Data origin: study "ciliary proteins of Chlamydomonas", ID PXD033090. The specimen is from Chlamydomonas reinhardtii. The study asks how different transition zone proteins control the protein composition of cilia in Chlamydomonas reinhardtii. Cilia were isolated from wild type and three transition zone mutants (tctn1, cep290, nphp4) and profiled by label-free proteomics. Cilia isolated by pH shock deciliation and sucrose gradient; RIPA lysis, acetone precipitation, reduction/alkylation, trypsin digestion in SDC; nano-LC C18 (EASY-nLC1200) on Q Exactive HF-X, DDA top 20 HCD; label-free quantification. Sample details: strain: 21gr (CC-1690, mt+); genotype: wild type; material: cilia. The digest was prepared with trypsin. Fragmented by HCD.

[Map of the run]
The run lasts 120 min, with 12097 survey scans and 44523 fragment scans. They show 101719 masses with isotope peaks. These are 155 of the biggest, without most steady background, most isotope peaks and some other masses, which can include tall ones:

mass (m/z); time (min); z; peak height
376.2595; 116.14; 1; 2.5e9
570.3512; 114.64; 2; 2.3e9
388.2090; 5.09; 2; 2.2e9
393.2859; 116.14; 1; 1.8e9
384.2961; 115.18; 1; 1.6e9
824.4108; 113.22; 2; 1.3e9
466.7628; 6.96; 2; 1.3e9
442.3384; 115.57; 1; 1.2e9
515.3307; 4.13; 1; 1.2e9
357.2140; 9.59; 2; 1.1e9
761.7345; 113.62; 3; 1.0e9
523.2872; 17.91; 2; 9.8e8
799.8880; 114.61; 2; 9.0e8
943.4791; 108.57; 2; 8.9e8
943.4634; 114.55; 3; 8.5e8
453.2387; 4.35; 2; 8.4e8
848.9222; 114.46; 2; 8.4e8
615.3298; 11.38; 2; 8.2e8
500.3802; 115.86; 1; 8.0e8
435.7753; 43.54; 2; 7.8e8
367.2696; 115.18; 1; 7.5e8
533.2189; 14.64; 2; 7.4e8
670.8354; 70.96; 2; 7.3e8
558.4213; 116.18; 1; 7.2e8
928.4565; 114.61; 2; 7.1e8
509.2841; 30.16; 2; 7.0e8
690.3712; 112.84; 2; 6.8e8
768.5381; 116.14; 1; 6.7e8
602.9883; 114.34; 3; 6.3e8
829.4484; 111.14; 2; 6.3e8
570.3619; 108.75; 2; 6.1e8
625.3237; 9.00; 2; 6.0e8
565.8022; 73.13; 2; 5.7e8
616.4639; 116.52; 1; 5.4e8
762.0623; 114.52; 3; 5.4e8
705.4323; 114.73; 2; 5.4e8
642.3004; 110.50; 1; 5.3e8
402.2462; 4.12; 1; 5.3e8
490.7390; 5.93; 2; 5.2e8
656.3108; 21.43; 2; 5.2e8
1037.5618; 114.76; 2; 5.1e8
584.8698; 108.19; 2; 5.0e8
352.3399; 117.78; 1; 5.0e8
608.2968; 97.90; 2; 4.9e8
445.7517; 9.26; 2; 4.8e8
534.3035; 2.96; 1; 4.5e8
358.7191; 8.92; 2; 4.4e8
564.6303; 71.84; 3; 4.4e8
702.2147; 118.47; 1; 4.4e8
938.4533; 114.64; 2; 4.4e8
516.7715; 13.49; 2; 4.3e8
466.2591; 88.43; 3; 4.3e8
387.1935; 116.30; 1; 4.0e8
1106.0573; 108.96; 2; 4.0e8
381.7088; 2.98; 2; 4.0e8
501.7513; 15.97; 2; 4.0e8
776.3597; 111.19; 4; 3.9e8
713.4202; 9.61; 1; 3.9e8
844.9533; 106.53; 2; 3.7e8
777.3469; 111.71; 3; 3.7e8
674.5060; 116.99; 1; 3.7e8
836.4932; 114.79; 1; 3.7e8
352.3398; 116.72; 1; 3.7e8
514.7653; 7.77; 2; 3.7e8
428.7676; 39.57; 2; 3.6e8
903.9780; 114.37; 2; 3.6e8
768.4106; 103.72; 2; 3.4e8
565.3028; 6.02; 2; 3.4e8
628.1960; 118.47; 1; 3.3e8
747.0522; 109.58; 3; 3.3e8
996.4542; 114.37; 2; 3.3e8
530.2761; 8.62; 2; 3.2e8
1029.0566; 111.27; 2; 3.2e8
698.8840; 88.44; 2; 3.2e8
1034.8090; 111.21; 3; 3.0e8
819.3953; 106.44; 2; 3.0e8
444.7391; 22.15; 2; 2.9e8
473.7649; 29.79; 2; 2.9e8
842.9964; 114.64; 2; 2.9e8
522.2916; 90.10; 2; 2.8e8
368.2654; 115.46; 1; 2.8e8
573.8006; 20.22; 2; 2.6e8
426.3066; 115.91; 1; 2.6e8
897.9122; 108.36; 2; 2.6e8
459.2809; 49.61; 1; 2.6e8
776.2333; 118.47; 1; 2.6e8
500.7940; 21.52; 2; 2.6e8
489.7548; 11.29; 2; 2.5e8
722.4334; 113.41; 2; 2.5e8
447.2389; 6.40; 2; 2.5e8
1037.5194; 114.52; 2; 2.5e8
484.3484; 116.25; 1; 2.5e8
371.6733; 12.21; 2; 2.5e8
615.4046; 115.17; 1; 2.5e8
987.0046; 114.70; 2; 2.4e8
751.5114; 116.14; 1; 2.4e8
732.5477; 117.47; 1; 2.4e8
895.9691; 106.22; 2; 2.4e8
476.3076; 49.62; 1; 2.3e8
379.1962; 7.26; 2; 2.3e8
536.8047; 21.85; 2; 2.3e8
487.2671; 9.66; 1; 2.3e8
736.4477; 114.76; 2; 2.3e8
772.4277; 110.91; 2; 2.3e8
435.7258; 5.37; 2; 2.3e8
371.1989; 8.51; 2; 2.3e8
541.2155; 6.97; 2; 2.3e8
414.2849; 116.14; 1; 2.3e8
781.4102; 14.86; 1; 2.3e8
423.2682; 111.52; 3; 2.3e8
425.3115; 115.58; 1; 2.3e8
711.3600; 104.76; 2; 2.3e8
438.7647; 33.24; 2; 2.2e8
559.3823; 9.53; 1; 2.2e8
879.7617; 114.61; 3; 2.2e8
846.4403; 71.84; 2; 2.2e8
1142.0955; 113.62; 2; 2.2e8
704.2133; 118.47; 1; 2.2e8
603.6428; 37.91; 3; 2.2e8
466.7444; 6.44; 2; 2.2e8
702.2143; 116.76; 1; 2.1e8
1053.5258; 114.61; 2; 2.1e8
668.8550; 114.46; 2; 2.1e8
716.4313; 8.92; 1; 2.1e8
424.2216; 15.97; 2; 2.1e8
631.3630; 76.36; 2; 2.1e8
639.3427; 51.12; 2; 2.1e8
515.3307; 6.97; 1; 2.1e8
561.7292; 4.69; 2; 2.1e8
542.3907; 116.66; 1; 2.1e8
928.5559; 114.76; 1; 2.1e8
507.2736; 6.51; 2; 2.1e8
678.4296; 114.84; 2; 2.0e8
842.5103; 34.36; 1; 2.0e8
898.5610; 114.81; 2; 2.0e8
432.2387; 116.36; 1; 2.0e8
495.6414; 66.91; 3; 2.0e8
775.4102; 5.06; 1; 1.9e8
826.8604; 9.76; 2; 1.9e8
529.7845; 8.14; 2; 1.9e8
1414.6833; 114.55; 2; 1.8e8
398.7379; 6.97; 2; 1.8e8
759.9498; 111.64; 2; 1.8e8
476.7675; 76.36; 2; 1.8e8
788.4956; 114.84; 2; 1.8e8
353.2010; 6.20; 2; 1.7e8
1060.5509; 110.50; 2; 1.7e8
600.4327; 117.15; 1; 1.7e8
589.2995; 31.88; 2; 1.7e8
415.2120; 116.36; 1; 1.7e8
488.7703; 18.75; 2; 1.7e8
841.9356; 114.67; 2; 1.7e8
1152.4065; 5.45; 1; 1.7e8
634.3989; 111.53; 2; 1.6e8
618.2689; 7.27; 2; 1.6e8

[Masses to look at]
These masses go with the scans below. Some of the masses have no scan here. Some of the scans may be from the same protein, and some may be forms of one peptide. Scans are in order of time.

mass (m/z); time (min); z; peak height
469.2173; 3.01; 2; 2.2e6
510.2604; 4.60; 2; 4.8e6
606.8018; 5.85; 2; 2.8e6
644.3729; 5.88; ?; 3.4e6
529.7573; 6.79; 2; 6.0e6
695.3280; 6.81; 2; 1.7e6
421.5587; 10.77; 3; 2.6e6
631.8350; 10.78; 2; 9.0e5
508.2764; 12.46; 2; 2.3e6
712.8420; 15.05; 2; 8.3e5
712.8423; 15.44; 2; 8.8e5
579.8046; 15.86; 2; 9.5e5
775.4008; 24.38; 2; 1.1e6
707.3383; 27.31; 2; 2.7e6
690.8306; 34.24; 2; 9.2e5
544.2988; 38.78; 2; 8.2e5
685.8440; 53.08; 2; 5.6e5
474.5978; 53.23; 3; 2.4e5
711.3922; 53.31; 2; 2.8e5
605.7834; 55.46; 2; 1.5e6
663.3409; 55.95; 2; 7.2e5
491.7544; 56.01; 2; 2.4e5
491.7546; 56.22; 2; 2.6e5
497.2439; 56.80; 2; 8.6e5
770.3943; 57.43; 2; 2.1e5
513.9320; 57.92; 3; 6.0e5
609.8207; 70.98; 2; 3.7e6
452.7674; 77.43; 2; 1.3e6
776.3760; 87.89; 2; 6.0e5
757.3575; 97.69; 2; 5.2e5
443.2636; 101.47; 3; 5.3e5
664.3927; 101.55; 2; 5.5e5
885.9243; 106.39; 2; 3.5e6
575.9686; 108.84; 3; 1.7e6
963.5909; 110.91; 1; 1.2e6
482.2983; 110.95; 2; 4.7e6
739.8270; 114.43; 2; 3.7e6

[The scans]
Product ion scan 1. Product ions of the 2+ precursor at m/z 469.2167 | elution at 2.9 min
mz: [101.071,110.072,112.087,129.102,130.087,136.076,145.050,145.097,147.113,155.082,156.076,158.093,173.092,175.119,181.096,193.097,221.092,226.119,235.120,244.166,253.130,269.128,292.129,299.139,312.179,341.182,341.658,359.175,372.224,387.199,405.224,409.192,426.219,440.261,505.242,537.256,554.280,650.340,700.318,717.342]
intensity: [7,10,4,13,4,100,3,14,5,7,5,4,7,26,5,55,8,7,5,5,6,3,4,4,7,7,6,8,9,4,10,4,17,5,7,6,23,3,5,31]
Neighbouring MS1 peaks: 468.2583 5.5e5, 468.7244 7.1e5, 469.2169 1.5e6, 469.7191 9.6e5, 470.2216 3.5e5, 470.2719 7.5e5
Best candidate: GYYQNHR
Probability: 99%
From: ALA-interacting subunit (CHLRE_06g278300v5, A0A2K3DPF9)
Identified fragments:
136.08  immonium Y
193.10  a2
717.34  y5
175.12  y1
554.28  y4
426.22  y3
110.07  immonium H
359.18  y5 2+
221.09  b2
312.18  y2
101.07  immonium Q
537.26  y4-NH3
700.32  y5-NH3
158.09  y1-NH3
409.19  y3-NH3
292.13  int YQ
112.09  immonium R-NH3
269.13  y4-NH3 2+

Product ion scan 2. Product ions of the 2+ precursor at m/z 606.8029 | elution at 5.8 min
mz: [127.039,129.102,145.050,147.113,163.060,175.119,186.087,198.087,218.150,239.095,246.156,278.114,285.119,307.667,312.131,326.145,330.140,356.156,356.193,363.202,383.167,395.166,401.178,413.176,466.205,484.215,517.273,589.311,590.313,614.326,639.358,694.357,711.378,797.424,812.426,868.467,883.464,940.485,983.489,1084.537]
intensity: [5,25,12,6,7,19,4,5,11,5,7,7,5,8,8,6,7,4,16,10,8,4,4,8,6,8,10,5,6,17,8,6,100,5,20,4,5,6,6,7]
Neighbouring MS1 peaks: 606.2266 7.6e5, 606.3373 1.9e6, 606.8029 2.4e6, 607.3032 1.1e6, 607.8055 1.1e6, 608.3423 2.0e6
Best candidate: ASGGGATPPPGSTR
Probability: 99%
From: EF-hand domain-containing protein (CHLRE_02g141700v5, A0A2K3E450)
Identified fragments:
711.38  y7
812.43  y8
175.12  y1
614.33  y6
356.19  y7 2+
363.20  y3
517.27  y5
312.13  b5-H2O
484.22  b7-H2O
383.17  b6-H2O
330.14  b5
694.36  y7-NH3
940.49  y10
198.09  b3-H2O
883.46  y9
186.09  int GGA
401.18  b6

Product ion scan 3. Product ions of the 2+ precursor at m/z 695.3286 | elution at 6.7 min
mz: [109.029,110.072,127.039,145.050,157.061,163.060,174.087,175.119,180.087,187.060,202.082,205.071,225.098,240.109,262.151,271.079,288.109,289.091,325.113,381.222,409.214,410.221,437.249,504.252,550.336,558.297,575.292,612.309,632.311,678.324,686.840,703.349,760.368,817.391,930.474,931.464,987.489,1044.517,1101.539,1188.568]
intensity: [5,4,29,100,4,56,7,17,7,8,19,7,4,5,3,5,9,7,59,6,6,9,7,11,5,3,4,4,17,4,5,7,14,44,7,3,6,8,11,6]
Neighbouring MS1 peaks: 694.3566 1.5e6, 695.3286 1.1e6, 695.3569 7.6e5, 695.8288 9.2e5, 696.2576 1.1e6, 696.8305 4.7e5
Best candidate: NSSGGGLGGAGAGGAGSR
Probability: 99%
From: Uncharacterized protein (CHLRE_12g542700v5, A0A2K3D6S4)
Identified fragments:
817.39  y11
202.08  b2
632.31  y8
175.12  y1
760.37  y10
1101.54  y15
504.25  y6
1044.52  y14
174.09  a2
703.35  y9
930.47  y12
987.49  y13
1188.57  y16
575.29  y7
262.15  y2

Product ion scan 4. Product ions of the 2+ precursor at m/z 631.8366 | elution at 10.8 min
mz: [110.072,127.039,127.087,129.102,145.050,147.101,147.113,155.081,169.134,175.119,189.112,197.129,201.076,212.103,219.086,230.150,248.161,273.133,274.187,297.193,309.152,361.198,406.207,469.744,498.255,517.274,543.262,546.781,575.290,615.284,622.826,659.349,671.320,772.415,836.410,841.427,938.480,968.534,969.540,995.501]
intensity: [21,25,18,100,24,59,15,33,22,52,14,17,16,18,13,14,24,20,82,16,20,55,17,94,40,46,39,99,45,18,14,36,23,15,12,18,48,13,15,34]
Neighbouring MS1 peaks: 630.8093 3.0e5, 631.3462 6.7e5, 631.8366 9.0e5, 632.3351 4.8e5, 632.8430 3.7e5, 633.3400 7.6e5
Best candidate: LGPGPGLQHSGSR
Probability: 99%
From: EF-hand domain-containing protein (CHLRE_02g141700v5, A0A2K3E450)
Identified fragments:
546.78  y11 2+
469.74  y9 2+
175.12  y1
938.48  y9
575.29  y12 2+
498.26  y10 2+
543.26  y5
995.50  y10
155.08  int GP
671.32  y6
110.07  immonium H
127.09  int GP-CO
212.10  int GPG
841.43  y8
406.21  y4
622.83  parent-H2O 2+

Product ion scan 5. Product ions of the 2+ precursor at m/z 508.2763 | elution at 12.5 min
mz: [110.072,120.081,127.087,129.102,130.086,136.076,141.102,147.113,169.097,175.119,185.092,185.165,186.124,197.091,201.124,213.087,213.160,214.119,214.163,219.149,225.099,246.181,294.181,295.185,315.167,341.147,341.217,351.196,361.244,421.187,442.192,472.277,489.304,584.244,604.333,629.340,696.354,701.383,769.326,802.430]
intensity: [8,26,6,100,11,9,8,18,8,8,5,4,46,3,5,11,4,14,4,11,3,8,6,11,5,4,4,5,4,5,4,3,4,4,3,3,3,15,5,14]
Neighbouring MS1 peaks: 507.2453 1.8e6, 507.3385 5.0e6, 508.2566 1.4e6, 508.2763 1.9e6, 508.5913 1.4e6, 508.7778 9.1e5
Best candidate: NVTPDQTLK
Probability: 99%
From: Uncharacterized protein (CHLRE_17g705000v5, A8IPQ9)
Identified fragments:
129.10  y1-H2O
186.12  a2
147.11  y1
701.38  y6
214.12  b2
802.43  y7
130.09  y1-NH3
351.20  y6 2+
315.17  b3
341.15  int PDQ
489.30  y4
361.24  y3
442.19  int TPDQ
472.28  y4-NH3
197.09  b2-NH3
604.33  y5

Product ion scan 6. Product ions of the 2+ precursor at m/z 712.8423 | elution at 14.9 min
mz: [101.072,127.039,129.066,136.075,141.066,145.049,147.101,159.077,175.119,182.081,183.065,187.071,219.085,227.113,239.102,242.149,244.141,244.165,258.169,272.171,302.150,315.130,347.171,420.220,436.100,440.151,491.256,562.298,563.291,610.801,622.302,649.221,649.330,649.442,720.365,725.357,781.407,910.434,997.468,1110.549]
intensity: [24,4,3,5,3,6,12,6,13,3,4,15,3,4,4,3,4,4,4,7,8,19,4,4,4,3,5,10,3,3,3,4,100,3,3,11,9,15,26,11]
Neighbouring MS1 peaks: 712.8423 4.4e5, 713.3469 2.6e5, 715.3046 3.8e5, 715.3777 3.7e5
Best candidate: GEQLSGQYAASSAR
Probability: 99%
From: Uncharacterized protein (CHLRE_12g542700v5, A0A2K3D6S4)
Identified fragments:
997.47  y10
101.07  immonium Q
315.13  b3
187.07  b2
910.43  y9
175.12  y1
725.36  y7
1110.55  y11
562.30  y6
159.08  a2
136.08  immonium Y
491.26  y5
420.22  y4
610.80  y12-H2O 2+

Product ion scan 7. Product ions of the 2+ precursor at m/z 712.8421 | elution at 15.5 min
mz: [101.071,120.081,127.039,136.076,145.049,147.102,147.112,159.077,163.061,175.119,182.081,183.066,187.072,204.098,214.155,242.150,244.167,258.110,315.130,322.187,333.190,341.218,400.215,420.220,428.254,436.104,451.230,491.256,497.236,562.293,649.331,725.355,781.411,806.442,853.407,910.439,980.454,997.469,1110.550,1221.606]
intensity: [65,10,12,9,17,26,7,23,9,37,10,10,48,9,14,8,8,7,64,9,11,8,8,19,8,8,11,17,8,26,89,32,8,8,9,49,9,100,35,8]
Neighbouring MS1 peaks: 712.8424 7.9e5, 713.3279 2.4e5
The same precursor as scan 6. The peaks in common include scan 6's y1, y4, y5, y6, y7, y9, y10 and y11.
Best candidate: GEQLSGQYAASSAR
Probability: 99%
From: Uncharacterized protein (CHLRE_12g542700v5, A0A2K3D6S4)
Identified fragments:
997.47  y10
101.07  immonium Q
315.13  b3
910.44  y9
187.07  b2
175.12  y1
1110.55  y11
725.36  y7
562.29  y6
159.08  a2
420.22  y4
491.26  y5
214.16  int QL-CO
333.19  y3
853.41  y8
136.08  immonium Y
980.45  y10-NH3
242.15  int QL
497.24  b5-H2O
258.11  int EQ

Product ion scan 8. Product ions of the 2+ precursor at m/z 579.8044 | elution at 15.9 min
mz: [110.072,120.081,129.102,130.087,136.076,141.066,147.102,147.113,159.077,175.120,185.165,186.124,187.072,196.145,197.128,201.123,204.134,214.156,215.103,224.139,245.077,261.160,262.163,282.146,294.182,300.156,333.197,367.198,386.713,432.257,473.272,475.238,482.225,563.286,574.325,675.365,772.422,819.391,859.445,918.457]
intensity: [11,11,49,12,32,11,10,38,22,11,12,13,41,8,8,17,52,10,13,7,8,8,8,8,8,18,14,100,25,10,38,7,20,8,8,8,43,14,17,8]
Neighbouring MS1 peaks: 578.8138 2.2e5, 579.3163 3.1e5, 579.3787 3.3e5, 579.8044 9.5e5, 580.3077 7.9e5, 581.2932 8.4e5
Best candidate: GELSPTTPSAAK
Probability: 99%
From: EF-hand domain-containing protein (CHLRE_02g141700v5, A0A2K3E450)
Identified fragments:
129.10  y1-H2O
772.42  y8
187.07  b2
147.11  y1
473.27  y5
386.71  y8 2+
159.08  a2
300.16  b3
859.45  y9
201.12  y2-NH3
130.09  y1-NH3
675.37  y7
574.33  y6
282.15  b3-H2O

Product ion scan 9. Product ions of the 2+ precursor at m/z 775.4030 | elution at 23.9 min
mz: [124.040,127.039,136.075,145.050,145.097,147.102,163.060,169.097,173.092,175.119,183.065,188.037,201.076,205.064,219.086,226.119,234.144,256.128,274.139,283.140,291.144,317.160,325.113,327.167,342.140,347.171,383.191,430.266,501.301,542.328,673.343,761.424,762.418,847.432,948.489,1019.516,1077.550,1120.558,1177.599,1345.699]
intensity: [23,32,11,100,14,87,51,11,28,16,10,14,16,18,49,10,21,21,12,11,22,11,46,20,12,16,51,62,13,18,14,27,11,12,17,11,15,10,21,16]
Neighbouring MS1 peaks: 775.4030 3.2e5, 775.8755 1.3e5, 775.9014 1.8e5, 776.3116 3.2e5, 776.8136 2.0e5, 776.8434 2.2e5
Best candidate: TATAQTTNPYAPVSK
Probability: 90%
From: Uncharacterized protein (CHLRE_17g705000v5, A8IPQ9)
Identified fragments:
430.27  y4
173.09  b2
761.42  y7
256.13  b3-H2O
234.14  y2
327.17  b4-H2O
1077.55  y10
145.10  a2
501.30  y5
274.14  b3
136.08  immonium Y

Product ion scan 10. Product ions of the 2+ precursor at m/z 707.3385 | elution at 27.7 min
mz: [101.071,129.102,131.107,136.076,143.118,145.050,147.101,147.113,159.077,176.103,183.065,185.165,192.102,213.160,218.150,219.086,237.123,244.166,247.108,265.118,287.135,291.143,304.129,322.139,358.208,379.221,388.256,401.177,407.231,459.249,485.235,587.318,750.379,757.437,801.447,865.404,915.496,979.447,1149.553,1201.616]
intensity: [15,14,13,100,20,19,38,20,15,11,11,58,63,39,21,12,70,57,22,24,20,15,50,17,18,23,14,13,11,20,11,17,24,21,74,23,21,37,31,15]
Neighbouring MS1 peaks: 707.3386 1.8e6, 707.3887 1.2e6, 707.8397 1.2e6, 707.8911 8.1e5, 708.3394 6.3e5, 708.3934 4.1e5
Best candidate: YTGLNDYQTNPK
Probability: 99%
From: Central apparatus associated protein C1a-34 (CHLRE_06g256450v5, Q45QX4)
Identified fragments:
136.08  immonium Y
237.12  a2
244.17  y2
304.13  b3-H2O
979.45  y8
1149.55  y10
750.38  y6
265.12  b2
865.40  y7
247.11  b2-H2O
147.11  y1
358.21  y3
322.14  b3
587.32  y5
101.07  immonium Q
159.08  int TG
129.10  y1-H2O

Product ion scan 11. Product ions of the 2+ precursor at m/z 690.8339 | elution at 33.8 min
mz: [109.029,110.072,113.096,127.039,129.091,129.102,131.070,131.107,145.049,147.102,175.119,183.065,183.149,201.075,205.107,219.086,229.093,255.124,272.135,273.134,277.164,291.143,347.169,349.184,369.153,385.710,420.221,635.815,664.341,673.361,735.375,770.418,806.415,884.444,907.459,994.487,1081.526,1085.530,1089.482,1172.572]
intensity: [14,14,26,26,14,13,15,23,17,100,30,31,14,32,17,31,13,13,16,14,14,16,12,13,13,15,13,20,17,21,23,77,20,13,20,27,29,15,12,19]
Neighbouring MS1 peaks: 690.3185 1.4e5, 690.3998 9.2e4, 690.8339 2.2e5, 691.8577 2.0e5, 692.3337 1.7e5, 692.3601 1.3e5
Best candidate: GGGGASSTAAMLASSR
Probability: 99%
From: Uncharacterized protein (CHLRE_12g542700v5, A0A2K3D6S4)
Identified fragments:
175.12  y1
1081.53  y11
994.49  y10
735.38  y7
806.42  y8
907.46  y9
664.34  y6
229.09  b4
349.18  y3
420.22  y4
369.15  b6-H2O

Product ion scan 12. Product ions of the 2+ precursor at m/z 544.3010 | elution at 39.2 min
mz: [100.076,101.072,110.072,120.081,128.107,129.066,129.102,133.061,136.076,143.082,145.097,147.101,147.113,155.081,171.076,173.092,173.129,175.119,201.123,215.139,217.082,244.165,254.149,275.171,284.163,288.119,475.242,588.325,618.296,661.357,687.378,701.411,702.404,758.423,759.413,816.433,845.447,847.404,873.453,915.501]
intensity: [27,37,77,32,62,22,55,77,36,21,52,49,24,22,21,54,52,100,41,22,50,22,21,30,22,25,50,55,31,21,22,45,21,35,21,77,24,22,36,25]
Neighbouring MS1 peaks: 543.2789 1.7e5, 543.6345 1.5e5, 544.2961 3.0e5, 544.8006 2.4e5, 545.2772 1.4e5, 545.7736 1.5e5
Best candidate: ATVDIIYHR
Probability: 99%
From: EF-hand domain-containing protein (CHLRE_02g141700v5, A0A2K3E450)
Identified fragments:
175.12  y1
110.07  immonium H
816.43  y6
588.33  y4
173.09  b2
145.10  a2
173.13  int TV-CO
475.24  y3
701.41  y5
201.12  int TV
136.08  immonium Y
915.50  y7
155.08  b2-H2O
244.17  a3
254.15  b3-H2O

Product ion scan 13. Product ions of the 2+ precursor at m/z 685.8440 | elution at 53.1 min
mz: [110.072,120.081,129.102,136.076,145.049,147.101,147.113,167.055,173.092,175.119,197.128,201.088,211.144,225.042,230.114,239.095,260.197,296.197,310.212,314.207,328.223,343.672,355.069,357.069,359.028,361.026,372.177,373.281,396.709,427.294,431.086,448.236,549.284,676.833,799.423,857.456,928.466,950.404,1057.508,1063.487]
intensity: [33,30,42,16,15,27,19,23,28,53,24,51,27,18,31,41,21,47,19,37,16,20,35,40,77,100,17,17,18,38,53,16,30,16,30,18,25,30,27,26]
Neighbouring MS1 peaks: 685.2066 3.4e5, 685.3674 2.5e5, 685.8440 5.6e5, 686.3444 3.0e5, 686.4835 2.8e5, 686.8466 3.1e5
Best candidate: EALEEIHTAMAR
Probability: 99%
From: EF-hand domain-containing protein (CHLRE_02g141700v5, A0A2K3E450)
Identified fragments:
175.12  y1
201.09  b2
110.07  immonium H
799.42  y7
549.28  y5
173.09  a2
1057.51  y9
928.47  y8
343.67  y6 2+
372.18  int LEE
676.83  parent-H2O 2+
448.24  y4

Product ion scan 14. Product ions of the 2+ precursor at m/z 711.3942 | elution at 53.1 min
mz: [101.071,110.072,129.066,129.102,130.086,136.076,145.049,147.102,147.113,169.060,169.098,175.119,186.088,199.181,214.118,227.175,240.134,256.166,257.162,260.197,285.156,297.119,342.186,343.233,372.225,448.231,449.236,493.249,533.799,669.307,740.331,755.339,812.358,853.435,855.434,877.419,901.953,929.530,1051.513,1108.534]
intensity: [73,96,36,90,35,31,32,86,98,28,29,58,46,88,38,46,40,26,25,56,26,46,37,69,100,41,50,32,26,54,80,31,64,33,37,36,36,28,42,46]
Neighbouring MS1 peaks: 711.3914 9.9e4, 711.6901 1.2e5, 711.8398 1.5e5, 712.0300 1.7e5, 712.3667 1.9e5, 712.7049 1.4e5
Best candidate: AAAAAHALLQDEIK
Probability: 90%
From: Uncharacterized protein (CHLRE_12g542700v5, A0A2K3D6S4)
Identified fragments:
147.11  y1
110.07  immonium H
129.10  y1-H2O
101.07  immonium Q
260.20  y2
214.12  b3
130.09  y1-NH3
493.25  b6
929.53  y8
285.16  b4
533.80  y9 2+
257.16  a4

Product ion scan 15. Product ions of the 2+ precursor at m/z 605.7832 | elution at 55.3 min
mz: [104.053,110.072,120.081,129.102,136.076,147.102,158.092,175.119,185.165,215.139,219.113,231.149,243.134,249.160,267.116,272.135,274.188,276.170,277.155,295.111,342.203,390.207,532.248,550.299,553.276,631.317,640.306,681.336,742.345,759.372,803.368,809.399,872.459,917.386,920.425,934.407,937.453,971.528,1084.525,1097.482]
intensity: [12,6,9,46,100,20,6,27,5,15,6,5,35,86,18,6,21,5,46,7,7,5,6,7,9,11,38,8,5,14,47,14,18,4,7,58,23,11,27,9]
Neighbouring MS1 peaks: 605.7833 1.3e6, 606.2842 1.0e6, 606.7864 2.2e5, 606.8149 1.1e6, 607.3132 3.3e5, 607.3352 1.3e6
Best candidate: LYMYSYTNR
Probability: 99%
From: Central apparatus associated protein C1a-34 (CHLRE_06g256450v5, Q45QX4)
Identified fragments:
136.08  immonium Y
249.16  a2
934.41  y7
803.37  y6
277.16  b2
640.31  y5
175.12  y1
267.12  int YM-CO
104.05  immonium M
553.28  y4
1097.48  y8
295.11  int YM
272.14  y2-NH3
158.09  y1-NH3
390.21  y3
917.39  y7-NH3

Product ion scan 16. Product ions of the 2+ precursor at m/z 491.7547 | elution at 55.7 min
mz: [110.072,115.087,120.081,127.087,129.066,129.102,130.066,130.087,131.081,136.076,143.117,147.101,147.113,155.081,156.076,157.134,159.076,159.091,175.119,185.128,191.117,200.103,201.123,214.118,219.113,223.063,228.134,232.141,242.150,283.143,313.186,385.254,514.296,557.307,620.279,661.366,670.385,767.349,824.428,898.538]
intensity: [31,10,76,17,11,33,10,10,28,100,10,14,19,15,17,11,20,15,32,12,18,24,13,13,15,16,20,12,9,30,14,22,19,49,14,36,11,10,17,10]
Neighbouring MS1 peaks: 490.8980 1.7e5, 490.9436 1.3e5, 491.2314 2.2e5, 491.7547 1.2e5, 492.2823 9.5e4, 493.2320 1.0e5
Best candidate: SAYFEPIR
Probability: 98%
From: cyclin-dependent kinase (FLS1, X5CMX9)
Identified fragments:
136.08  immonium Y
120.08  immonium F
661.37  y5
175.12  y1
131.08  a2
385.25  y3
159.08  b2
514.30  y4
824.43  y6

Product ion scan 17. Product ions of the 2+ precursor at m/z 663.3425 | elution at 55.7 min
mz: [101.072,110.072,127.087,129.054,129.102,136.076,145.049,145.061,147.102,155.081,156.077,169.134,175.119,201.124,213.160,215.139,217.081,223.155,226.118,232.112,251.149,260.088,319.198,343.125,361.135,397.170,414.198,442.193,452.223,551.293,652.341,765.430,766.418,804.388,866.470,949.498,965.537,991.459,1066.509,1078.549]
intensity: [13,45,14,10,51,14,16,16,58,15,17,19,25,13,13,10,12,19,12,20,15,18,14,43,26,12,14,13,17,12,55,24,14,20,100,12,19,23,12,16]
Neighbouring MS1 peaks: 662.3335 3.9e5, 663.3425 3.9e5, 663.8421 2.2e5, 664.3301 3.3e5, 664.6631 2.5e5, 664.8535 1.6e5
Best candidate: SGDTVTITVYNR
Probability: 99%
From: ALA-interacting subunit (CHLRE_06g278300v5, A0A2K3DPF9)
Identified fragments:
866.47  y7
652.34  y5
343.13  b4-H2O
361.14  b4
175.12  y1
765.43  y6
965.54  y8
260.09  b3
452.22  y3
145.06  b2
136.08  immonium Y
442.19  b5-H2O
201.12  int TV
217.08  int DT
551.29  y4
215.14  int TI

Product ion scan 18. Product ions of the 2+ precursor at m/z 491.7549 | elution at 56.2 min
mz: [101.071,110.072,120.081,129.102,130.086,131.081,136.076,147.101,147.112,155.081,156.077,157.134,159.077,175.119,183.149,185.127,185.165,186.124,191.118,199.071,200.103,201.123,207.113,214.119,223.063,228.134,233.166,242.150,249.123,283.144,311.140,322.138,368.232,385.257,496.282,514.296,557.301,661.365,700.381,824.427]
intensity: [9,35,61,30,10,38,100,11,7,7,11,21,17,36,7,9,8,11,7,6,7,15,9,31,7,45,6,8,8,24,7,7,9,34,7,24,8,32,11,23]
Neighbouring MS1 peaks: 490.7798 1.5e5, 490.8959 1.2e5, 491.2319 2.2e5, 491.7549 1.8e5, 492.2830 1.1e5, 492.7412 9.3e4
The same precursor as scan 16. The peaks in common include scan 16's b2, y1, y3, y4, y5 and y6.
Best candidate: SAYFEPIR
Probability: 99%
From: cyclin-dependent kinase (FLS1, X5CMX9)
Identified fragments:
136.08  immonium Y
120.08  immonium F
131.08  a2
175.12  y1
385.26  y3
661.37  y5
283.14  int YF-CO
514.30  y4
824.43  y6
159.08  b2
368.23  y3-NH3
496.28  y4-H2O
311.14  int YF
322.14  b3

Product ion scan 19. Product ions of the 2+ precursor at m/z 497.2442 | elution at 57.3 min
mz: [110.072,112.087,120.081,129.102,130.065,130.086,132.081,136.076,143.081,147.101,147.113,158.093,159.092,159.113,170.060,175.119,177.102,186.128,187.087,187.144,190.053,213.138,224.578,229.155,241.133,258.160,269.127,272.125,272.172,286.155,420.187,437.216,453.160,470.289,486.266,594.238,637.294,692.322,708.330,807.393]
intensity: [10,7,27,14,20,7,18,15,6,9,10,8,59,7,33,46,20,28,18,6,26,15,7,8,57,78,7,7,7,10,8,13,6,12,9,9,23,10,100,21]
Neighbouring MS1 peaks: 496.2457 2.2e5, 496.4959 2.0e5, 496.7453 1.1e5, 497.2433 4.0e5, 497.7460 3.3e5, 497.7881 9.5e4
Best candidate: WVAAEFDR
Probability: 99%
From: EF-hand domain-containing protein (CHLRE_02g141700v5, A0A2K3E450)
Identified fragments:
708.33  y6
258.16  a2
159.09  immonium W
175.12  y1
120.08  immonium F
637.29  y5
807.39  y7
437.22  y3
286.16  b2
420.19  y3-NH3
158.09  y1-NH3
112.09  immonium R-NH3
272.13  int AAE
143.08  int AA

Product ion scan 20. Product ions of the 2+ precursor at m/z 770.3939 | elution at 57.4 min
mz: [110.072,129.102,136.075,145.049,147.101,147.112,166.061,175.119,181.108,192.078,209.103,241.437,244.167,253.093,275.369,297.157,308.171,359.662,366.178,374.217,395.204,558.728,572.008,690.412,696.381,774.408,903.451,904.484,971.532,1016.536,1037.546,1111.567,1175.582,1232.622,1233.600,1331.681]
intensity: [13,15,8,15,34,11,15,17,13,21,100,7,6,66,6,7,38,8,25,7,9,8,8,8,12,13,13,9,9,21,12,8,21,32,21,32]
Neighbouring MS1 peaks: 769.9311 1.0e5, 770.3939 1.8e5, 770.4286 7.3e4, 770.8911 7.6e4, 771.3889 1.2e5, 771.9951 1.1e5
Best candidate: AHVSELESELAAQR
Probability: 99%
From: Uncharacterized protein (CHLRE_12g542700v5, A0A2K3D6S4)
Identified fragments:
209.10  b2
308.17  b3
1232.62  y11
1331.68  y12
1016.54  y9
175.12  y1
110.07  immonium H
903.45  y8
181.11  a2
774.41  y7
395.20  b4
374.22  y3

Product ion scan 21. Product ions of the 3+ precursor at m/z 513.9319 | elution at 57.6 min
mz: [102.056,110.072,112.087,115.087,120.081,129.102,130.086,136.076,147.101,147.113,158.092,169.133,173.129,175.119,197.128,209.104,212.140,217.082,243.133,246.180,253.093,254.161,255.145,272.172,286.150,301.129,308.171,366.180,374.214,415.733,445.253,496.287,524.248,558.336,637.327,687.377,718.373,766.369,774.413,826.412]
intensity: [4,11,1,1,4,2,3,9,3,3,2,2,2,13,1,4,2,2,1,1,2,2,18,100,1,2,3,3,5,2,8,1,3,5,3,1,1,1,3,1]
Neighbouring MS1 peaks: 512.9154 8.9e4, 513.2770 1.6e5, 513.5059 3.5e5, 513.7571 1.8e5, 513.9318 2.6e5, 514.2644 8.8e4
The same neutral mass as scan 20, at another charge and at about the same time. Recurring here: that scan's b2, b3, y1, y3 and y7.
Best candidate: AHVSELESELAAQR
Probability: 99%
From: Uncharacterized protein (CHLRE_12g542700v5, A0A2K3D6S4)
Identified fragments:
175.12  y1
110.07  immonium H
445.25  y4
558.34  y5
374.21  y3
209.10  b2
102.06  immonium E
637.33  b6
774.41  y7
524.25  b5
308.17  b3
158.09  y1-NH3
766.37  b7
687.38  y6
286.15  y2-NH3
112.09  immonium R-NH3

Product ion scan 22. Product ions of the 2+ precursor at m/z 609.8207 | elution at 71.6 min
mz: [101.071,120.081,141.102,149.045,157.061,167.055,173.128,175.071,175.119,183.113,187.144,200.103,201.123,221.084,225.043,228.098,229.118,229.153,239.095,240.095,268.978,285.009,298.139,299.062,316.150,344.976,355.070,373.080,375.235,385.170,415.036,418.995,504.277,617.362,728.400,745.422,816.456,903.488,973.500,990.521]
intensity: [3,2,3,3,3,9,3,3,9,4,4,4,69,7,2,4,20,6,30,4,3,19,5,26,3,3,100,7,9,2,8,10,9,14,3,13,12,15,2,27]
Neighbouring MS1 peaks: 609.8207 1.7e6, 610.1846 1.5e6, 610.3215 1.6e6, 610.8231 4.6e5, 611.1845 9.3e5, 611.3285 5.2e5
Best candidate: DLSSAQLESIR
Probability: 99%
From: Central apparatus associated protein C1a-34 (CHLRE_06g256450v5, Q45QX4)
Identified fragments:
201.12  a2
990.52  y9
229.12  b2
903.49  y8
617.36  y5
745.42  y6
816.46  y7
375.24  y3
504.28  y4
175.12  y1
298.14  b3-H2O
200.10  int AQ
316.15  b3
728.40  y6-NH3
175.07  int SS
157.06  int SS-H2O
101.07  immonium Q
385.17  b4-H2O
973.50  y9-NH3

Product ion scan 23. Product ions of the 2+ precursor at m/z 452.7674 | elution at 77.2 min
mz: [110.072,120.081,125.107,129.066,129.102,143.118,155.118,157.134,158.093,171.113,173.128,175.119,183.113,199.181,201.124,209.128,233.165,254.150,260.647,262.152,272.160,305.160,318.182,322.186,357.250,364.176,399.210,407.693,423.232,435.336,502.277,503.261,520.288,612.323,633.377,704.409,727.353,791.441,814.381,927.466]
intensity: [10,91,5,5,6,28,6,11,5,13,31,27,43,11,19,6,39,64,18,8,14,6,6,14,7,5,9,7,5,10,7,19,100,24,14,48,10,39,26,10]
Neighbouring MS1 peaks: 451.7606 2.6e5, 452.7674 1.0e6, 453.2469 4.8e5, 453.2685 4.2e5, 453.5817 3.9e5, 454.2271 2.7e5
Best candidate: LSALPTFR
Probability: 99%
From: ALA-interacting subunit (CHLRE_06g278300v5, A0A2K3DPF9)
Identified fragments:
520.29  y4
120.08  immonium F
254.15  b3-H2O
704.41  y6
183.11  b2-H2O
791.44  y7
173.13  a2
175.12  y1
201.12  b2
503.26  y4-NH3
260.65  y4 2+
272.16  b3
633.38  y5
322.19  y2
502.28  y4-H2O
305.16  y2-NH3
423.23  y3
158.09  y1-NH3

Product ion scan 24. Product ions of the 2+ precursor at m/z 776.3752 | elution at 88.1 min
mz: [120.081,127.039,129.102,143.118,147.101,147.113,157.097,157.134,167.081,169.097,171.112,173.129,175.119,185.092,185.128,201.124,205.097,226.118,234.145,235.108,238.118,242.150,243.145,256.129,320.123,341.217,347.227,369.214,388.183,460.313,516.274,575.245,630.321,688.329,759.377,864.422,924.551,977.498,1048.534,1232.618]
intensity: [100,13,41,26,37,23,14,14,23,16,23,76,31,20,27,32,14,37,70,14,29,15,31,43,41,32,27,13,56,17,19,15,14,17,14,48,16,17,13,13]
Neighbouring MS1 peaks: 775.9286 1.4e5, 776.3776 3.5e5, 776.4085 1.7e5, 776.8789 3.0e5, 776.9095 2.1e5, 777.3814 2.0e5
Best candidate: FGDPSALSFNKPAGSG
Probability: 99%
From: ALA-interacting subunit (CHLRE_06g278300v5, A0A2K3DPF9)
Identified fragments:
120.08  immonium F
388.18  y5
864.42  y9
256.13  int PSA
320.12  b3
226.12  int PAG
238.12  int PSA-H2O
516.27  y6
688.33  b7
977.50  y10
575.25  b6
630.32  y7
205.10  b2
759.38  y8-H2O
369.21  int PSAL
1048.53  y11
1232.62  y13

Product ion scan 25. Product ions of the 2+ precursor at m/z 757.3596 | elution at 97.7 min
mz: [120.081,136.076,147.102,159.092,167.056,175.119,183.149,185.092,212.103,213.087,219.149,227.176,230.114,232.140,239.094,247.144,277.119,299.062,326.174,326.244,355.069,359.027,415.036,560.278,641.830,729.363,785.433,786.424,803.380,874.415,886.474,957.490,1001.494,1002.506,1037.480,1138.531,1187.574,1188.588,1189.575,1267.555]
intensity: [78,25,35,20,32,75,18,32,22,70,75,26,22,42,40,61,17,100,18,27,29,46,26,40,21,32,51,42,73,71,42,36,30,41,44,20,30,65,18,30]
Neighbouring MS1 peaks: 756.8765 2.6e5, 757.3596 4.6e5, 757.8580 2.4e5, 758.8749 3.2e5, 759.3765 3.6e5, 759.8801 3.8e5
Best candidate: VFETYAGWGGGVDR
Probability: 99%
From: EF-hand domain-containing protein (CHLRE_02g141700v5, A0A2K3E450)
Identified fragments:
120.08  immonium F
219.15  a2
175.12  y1
803.38  y8
874.42  y9
247.14  b2
1037.48  y10
560.28  y6
136.08  immonium Y
159.09  immonium W
1138.53  y11

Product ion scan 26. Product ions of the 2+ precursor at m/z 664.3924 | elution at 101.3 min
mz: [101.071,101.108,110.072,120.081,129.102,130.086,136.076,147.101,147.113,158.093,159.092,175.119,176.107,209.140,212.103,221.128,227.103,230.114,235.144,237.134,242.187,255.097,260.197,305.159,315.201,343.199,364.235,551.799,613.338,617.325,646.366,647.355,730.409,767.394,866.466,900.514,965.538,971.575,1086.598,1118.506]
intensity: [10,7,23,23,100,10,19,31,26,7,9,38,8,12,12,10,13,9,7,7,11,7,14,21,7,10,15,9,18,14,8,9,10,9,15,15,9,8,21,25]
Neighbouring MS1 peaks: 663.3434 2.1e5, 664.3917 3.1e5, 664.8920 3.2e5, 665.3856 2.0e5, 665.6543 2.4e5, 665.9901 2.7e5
Best candidate: KLWGIINQDLK
Probability: 99%
From: ALA-interacting subunit (CHLRE_06g278300v5, A0A2K3DPF9)
Identified fragments:
129.10  y1-H2O
147.11  y1
1086.60  y9
900.51  y8
260.20  y2
617.33  y5
242.19  b2
130.09  y1-NH3
730.41  y6
101.07  immonium Q
159.09  immonium W
101.11  a1

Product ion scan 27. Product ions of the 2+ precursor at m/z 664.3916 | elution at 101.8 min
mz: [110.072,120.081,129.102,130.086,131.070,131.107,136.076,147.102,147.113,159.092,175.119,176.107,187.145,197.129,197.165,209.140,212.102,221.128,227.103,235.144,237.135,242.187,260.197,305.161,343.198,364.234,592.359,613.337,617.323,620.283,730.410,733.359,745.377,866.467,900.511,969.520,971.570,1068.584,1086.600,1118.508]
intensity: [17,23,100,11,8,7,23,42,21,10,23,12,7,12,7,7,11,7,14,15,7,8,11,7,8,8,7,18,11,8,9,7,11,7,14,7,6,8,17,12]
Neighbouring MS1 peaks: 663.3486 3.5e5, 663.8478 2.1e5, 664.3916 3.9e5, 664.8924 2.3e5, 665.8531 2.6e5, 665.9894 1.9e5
Same precursor as scan 26. Shared peaks include that scan's b2, y1, y2, y5, y6, y8 and y9.
Best candidate: KLWGIINQDLK
Probability: 99%
From: ALA-interacting subunit (CHLRE_06g278300v5, A0A2K3DPF9)
Identified fragments:
129.10  y1-H2O
147.11  y1
1086.60  y9
900.51  y8
617.32  y5
260.20  y2
130.09  y1-NH3
159.09  immonium W
730.41  y6
242.19  b2
1068.58  b9

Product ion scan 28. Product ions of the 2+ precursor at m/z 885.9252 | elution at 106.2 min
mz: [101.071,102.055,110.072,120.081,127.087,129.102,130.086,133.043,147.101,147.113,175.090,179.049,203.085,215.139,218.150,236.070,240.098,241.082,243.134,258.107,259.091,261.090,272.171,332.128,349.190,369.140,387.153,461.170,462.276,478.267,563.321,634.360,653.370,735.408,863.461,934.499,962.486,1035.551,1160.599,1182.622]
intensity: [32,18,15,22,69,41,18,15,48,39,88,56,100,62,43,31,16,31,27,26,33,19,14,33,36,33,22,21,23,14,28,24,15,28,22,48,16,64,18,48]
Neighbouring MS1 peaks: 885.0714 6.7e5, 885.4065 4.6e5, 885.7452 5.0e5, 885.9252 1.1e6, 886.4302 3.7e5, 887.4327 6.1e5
Best candidate: AMEEQFTAQTATLMAK
Probability: 99%
From: Central apparatus associated protein C1a-34 (CHLRE_06g256450v5, Q45QX4)
Identified fragments:
203.09  b2
175.09  a2
1035.55  y10
215.14  int TL
1182.62  y11
934.50  y9
218.15  y2
129.10  y1-H2O
147.11  y1
349.19  y3
332.13  b3
259.09  int EE
369.14  int EEQ-H2O
101.07  immonium Q
241.08  int EE-H2O
735.41  y7
563.32  y5
258.11  int EQ
634.36  y6
462.28  y4
387.15  int EEQ
120.08  immonium F
863.46  y8
461.17  b4
261.09  int ME
102.06  immonium E
130.09  y1-NH3
240.10  int EQ-H2O

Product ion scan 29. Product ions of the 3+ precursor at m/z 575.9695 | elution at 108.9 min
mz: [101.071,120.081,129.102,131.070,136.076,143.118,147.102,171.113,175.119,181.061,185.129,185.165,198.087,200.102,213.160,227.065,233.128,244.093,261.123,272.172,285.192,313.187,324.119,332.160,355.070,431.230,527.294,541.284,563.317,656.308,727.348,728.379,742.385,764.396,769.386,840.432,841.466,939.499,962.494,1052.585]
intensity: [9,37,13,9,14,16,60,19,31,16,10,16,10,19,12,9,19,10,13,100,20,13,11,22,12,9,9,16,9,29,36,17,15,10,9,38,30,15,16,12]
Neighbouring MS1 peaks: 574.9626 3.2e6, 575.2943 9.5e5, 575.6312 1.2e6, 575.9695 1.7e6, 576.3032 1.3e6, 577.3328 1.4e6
Best candidate: QDPYAVLVLADQTHR
Probability: 99%
From: Uncharacterized protein (CHLRE_17g705000v5, A8IPQ9)
Identified fragments:
840.43  y7
727.35  y6
175.12  y1
656.31  y5
332.16  int PYA
541.28  y4
939.50  y8
136.08  immonium Y
1052.59  y9
324.12  b3-NH3
244.09  b2
769.39  b7-H2O
227.07  b2-NH3
101.07  a1
431.23  int PYAV

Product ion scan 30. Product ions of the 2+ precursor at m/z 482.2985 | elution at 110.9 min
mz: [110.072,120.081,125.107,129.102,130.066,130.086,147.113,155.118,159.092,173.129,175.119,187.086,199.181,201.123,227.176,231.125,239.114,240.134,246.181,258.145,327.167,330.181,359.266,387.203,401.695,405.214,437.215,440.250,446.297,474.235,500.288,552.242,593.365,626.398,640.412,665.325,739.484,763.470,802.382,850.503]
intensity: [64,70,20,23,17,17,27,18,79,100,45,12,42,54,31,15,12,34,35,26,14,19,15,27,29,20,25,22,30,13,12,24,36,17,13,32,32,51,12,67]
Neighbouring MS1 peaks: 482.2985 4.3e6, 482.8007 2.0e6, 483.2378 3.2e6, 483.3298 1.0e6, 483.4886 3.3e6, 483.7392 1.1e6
Best candidate: LSGLFSIVK
Probability: 99%
From: Central apparatus associated protein C1a-34 (CHLRE_06g256450v5, Q45QX4)
Identified fragments:
173.13  a2
120.08  immonium F
850.50  y8
201.12  b2
763.47  y7
593.37  y5
246.18  y2
240.13  b3-H2O
446.30  y4
147.11  y1
258.15  b3
129.10  y1-H2O
405.21  int SGLF
130.09  y1-NH3
359.27  y3
500.29  b5-H2O
Probable co-eluting peptide: KHELDAWFTHLDFDR, 4+, precursor 483.24. Ions: y1 175.12, y3 437.22, y4 552.24, y5 665.33, y6 802.38

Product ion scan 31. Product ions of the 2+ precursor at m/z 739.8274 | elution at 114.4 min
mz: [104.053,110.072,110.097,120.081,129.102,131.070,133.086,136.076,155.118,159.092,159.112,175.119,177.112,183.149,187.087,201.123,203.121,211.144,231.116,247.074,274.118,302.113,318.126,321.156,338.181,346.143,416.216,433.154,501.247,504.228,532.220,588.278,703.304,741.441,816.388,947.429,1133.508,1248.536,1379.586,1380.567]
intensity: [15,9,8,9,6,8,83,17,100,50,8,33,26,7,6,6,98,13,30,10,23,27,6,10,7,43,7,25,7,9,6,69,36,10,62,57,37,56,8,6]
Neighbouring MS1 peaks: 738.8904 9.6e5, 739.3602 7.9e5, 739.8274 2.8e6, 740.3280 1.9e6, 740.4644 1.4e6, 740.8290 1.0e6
Best candidate: VMDWMLDSYYR
Probability: 99%
From: Central apparatus associated protein C1a-34 (CHLRE_06g256450v5, Q45QX4)
Identified fragments:
203.12  a2
588.28  y4
816.39  y6
947.43  y7
1248.54  y9
159.09  immonium W
346.14  b3
1133.51  y8
703.30  y5
175.12  y1
231.12  b2
302.11  int DW
433.15  int MDW
274.12  int DW-CO
136.08  immonium Y
104.05  immonium M
247.07  int MD
321.16  y2-NH3
504.23  a4
1379.59  y10
338.18  y2
501.25  y3
318.13  int WM
532.22  b4

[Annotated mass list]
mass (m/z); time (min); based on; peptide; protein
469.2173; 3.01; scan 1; GYYQNHR; ALA-interacting subunit (A0A2K3DPF9)
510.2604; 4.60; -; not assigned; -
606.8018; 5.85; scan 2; ASGGGATPPPGSTR; EF-hand domain-containing protein (A0A2K3E450)
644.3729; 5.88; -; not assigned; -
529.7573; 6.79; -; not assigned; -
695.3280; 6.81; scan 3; NSSGGGLGGAGAGGAGSR; Uncharacterized protein (A0A2K3D6S4)
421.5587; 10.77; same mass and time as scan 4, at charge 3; LGPGPGLQHSGSR; EF-hand domain-containing protein (A0A2K3E450)
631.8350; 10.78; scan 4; LGPGPGLQHSGSR; EF-hand domain-containing protein (A0A2K3E450)
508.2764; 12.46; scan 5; NVTPDQTLK; Uncharacterized protein (A8IPQ9)
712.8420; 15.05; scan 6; GEQLSGQYAASSAR; Uncharacterized protein (A0A2K3D6S4)
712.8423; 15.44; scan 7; GEQLSGQYAASSAR; Uncharacterized protein (A0A2K3D6S4)
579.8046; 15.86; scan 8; GELSPTTPSAAK; EF-hand domain-containing protein (A0A2K3E450)
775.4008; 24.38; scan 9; TATAQTTNPYAPVSK; Uncharacterized protein (A8IPQ9)
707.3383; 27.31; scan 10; YTGLNDYQTNPK; Central apparatus associated protein C1a-34 (Q45QX4)
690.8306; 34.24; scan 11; GGGGASSTAAMLASSR; Uncharacterized protein (A0A2K3D6S4)
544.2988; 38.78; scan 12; ATVDIIYHR; EF-hand domain-containing protein (A0A2K3E450)
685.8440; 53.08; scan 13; EALEEIHTAMAR; EF-hand domain-containing protein (A0A2K3E450)
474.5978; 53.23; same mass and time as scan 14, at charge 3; AAAAAHALLQDEIK; Uncharacterized protein (A0A2K3D6S4)
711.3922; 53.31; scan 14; AAAAAHALLQDEIK; Uncharacterized protein (A0A2K3D6S4)
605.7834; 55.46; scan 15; LYMYSYTNR; Central apparatus associated protein C1a-34 (Q45QX4)
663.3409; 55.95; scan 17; SGDTVTITVYNR; ALA-interacting subunit (A0A2K3DPF9)
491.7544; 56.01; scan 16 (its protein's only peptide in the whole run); SAYFEPIR; FLS1 (rests on one peptide)
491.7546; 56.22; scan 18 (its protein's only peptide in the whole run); SAYFEPIR; FLS1 (rests on one peptide)
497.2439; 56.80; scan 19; WVAAEFDR; EF-hand domain-containing protein (A0A2K3E450)
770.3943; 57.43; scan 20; AHVSELESELAAQR; Uncharacterized protein (A0A2K3D6S4)
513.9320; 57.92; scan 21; AHVSELESELAAQR; Uncharacterized protein (A0A2K3D6S4)
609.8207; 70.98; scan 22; DLSSAQLESIR; Central apparatus associated protein C1a-34 (Q45QX4)
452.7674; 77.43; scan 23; LSALPTFR; ALA-interacting subunit (A0A2K3DPF9)
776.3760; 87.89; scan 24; FGDPSALSFNKPAGSG; ALA-interacting subunit (A0A2K3DPF9)
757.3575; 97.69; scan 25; VFETYAGWGGGVDR; EF-hand domain-containing protein (A0A2K3E450)
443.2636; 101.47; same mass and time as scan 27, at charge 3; KLWGIINQDLK; ALA-interacting subunit (A0A2K3DPF9)
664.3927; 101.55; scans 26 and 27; KLWGIINQDLK; ALA-interacting subunit (A0A2K3DPF9)
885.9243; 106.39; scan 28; AMEEQFTAQTATLMAK; Central apparatus associated protein C1a-34 (Q45QX4)
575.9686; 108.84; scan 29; QDPYAVLVLADQTHR; Uncharacterized protein (A8IPQ9)
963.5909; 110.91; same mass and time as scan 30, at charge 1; LSGLFSIVK; Central apparatus associated protein C1a-34 (Q45QX4)
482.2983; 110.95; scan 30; LSGLFSIVK; Central apparatus associated protein C1a-34 (Q45QX4)
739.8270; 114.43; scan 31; VMDWMLDSYYR; Central apparatus associated protein C1a-34 (Q45QX4)

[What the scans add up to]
- Scans 1, 17, 23, 24, 26 and 27: 5 peptides of ALA-interacting subunit (CHLRE_06g278300v5, A0A2K3DPF9). These scans cover residues 128-134, 260-290 and 346-361 of its 361 residues.
- Scans 2, 4, 8, 12, 13, 19 and 25: 7 peptides of EF-hand domain-containing protein (CHLRE_02g141700v5, A0A2K3E450). These scans cover residues 229-240, 255-268, 324-336, 424-435, 477-484, 569-577 and 877-890 of its 971 residues.
- Scans 3, 6, 7, 11, 14, 20 and 21: 5 peptides of Uncharacterized protein (CHLRE_12g542700v5, A0A2K3D6S4). These scans cover residues 409-422, 486-503, 895-908, 1164-1177 and 1321-1336 of its 1736 residues.
- Scans 5, 9 and 29: 3 peptides of Uncharacterized protein (CHLRE_17g705000v5, A8IPQ9). These scans cover residues 33-47, 68-76 and 136-150 of its 613 residues.
- Scans 10, 15, 22, 28, 30 and 31: 6 peptides of Central apparatus associated protein C1a-34 (CHLRE_06g256450v5, Q45QX4). These scans cover residues 9-19, 36-47, 72-80, 127-137, 141-149 and 245-260 of its 306 residues.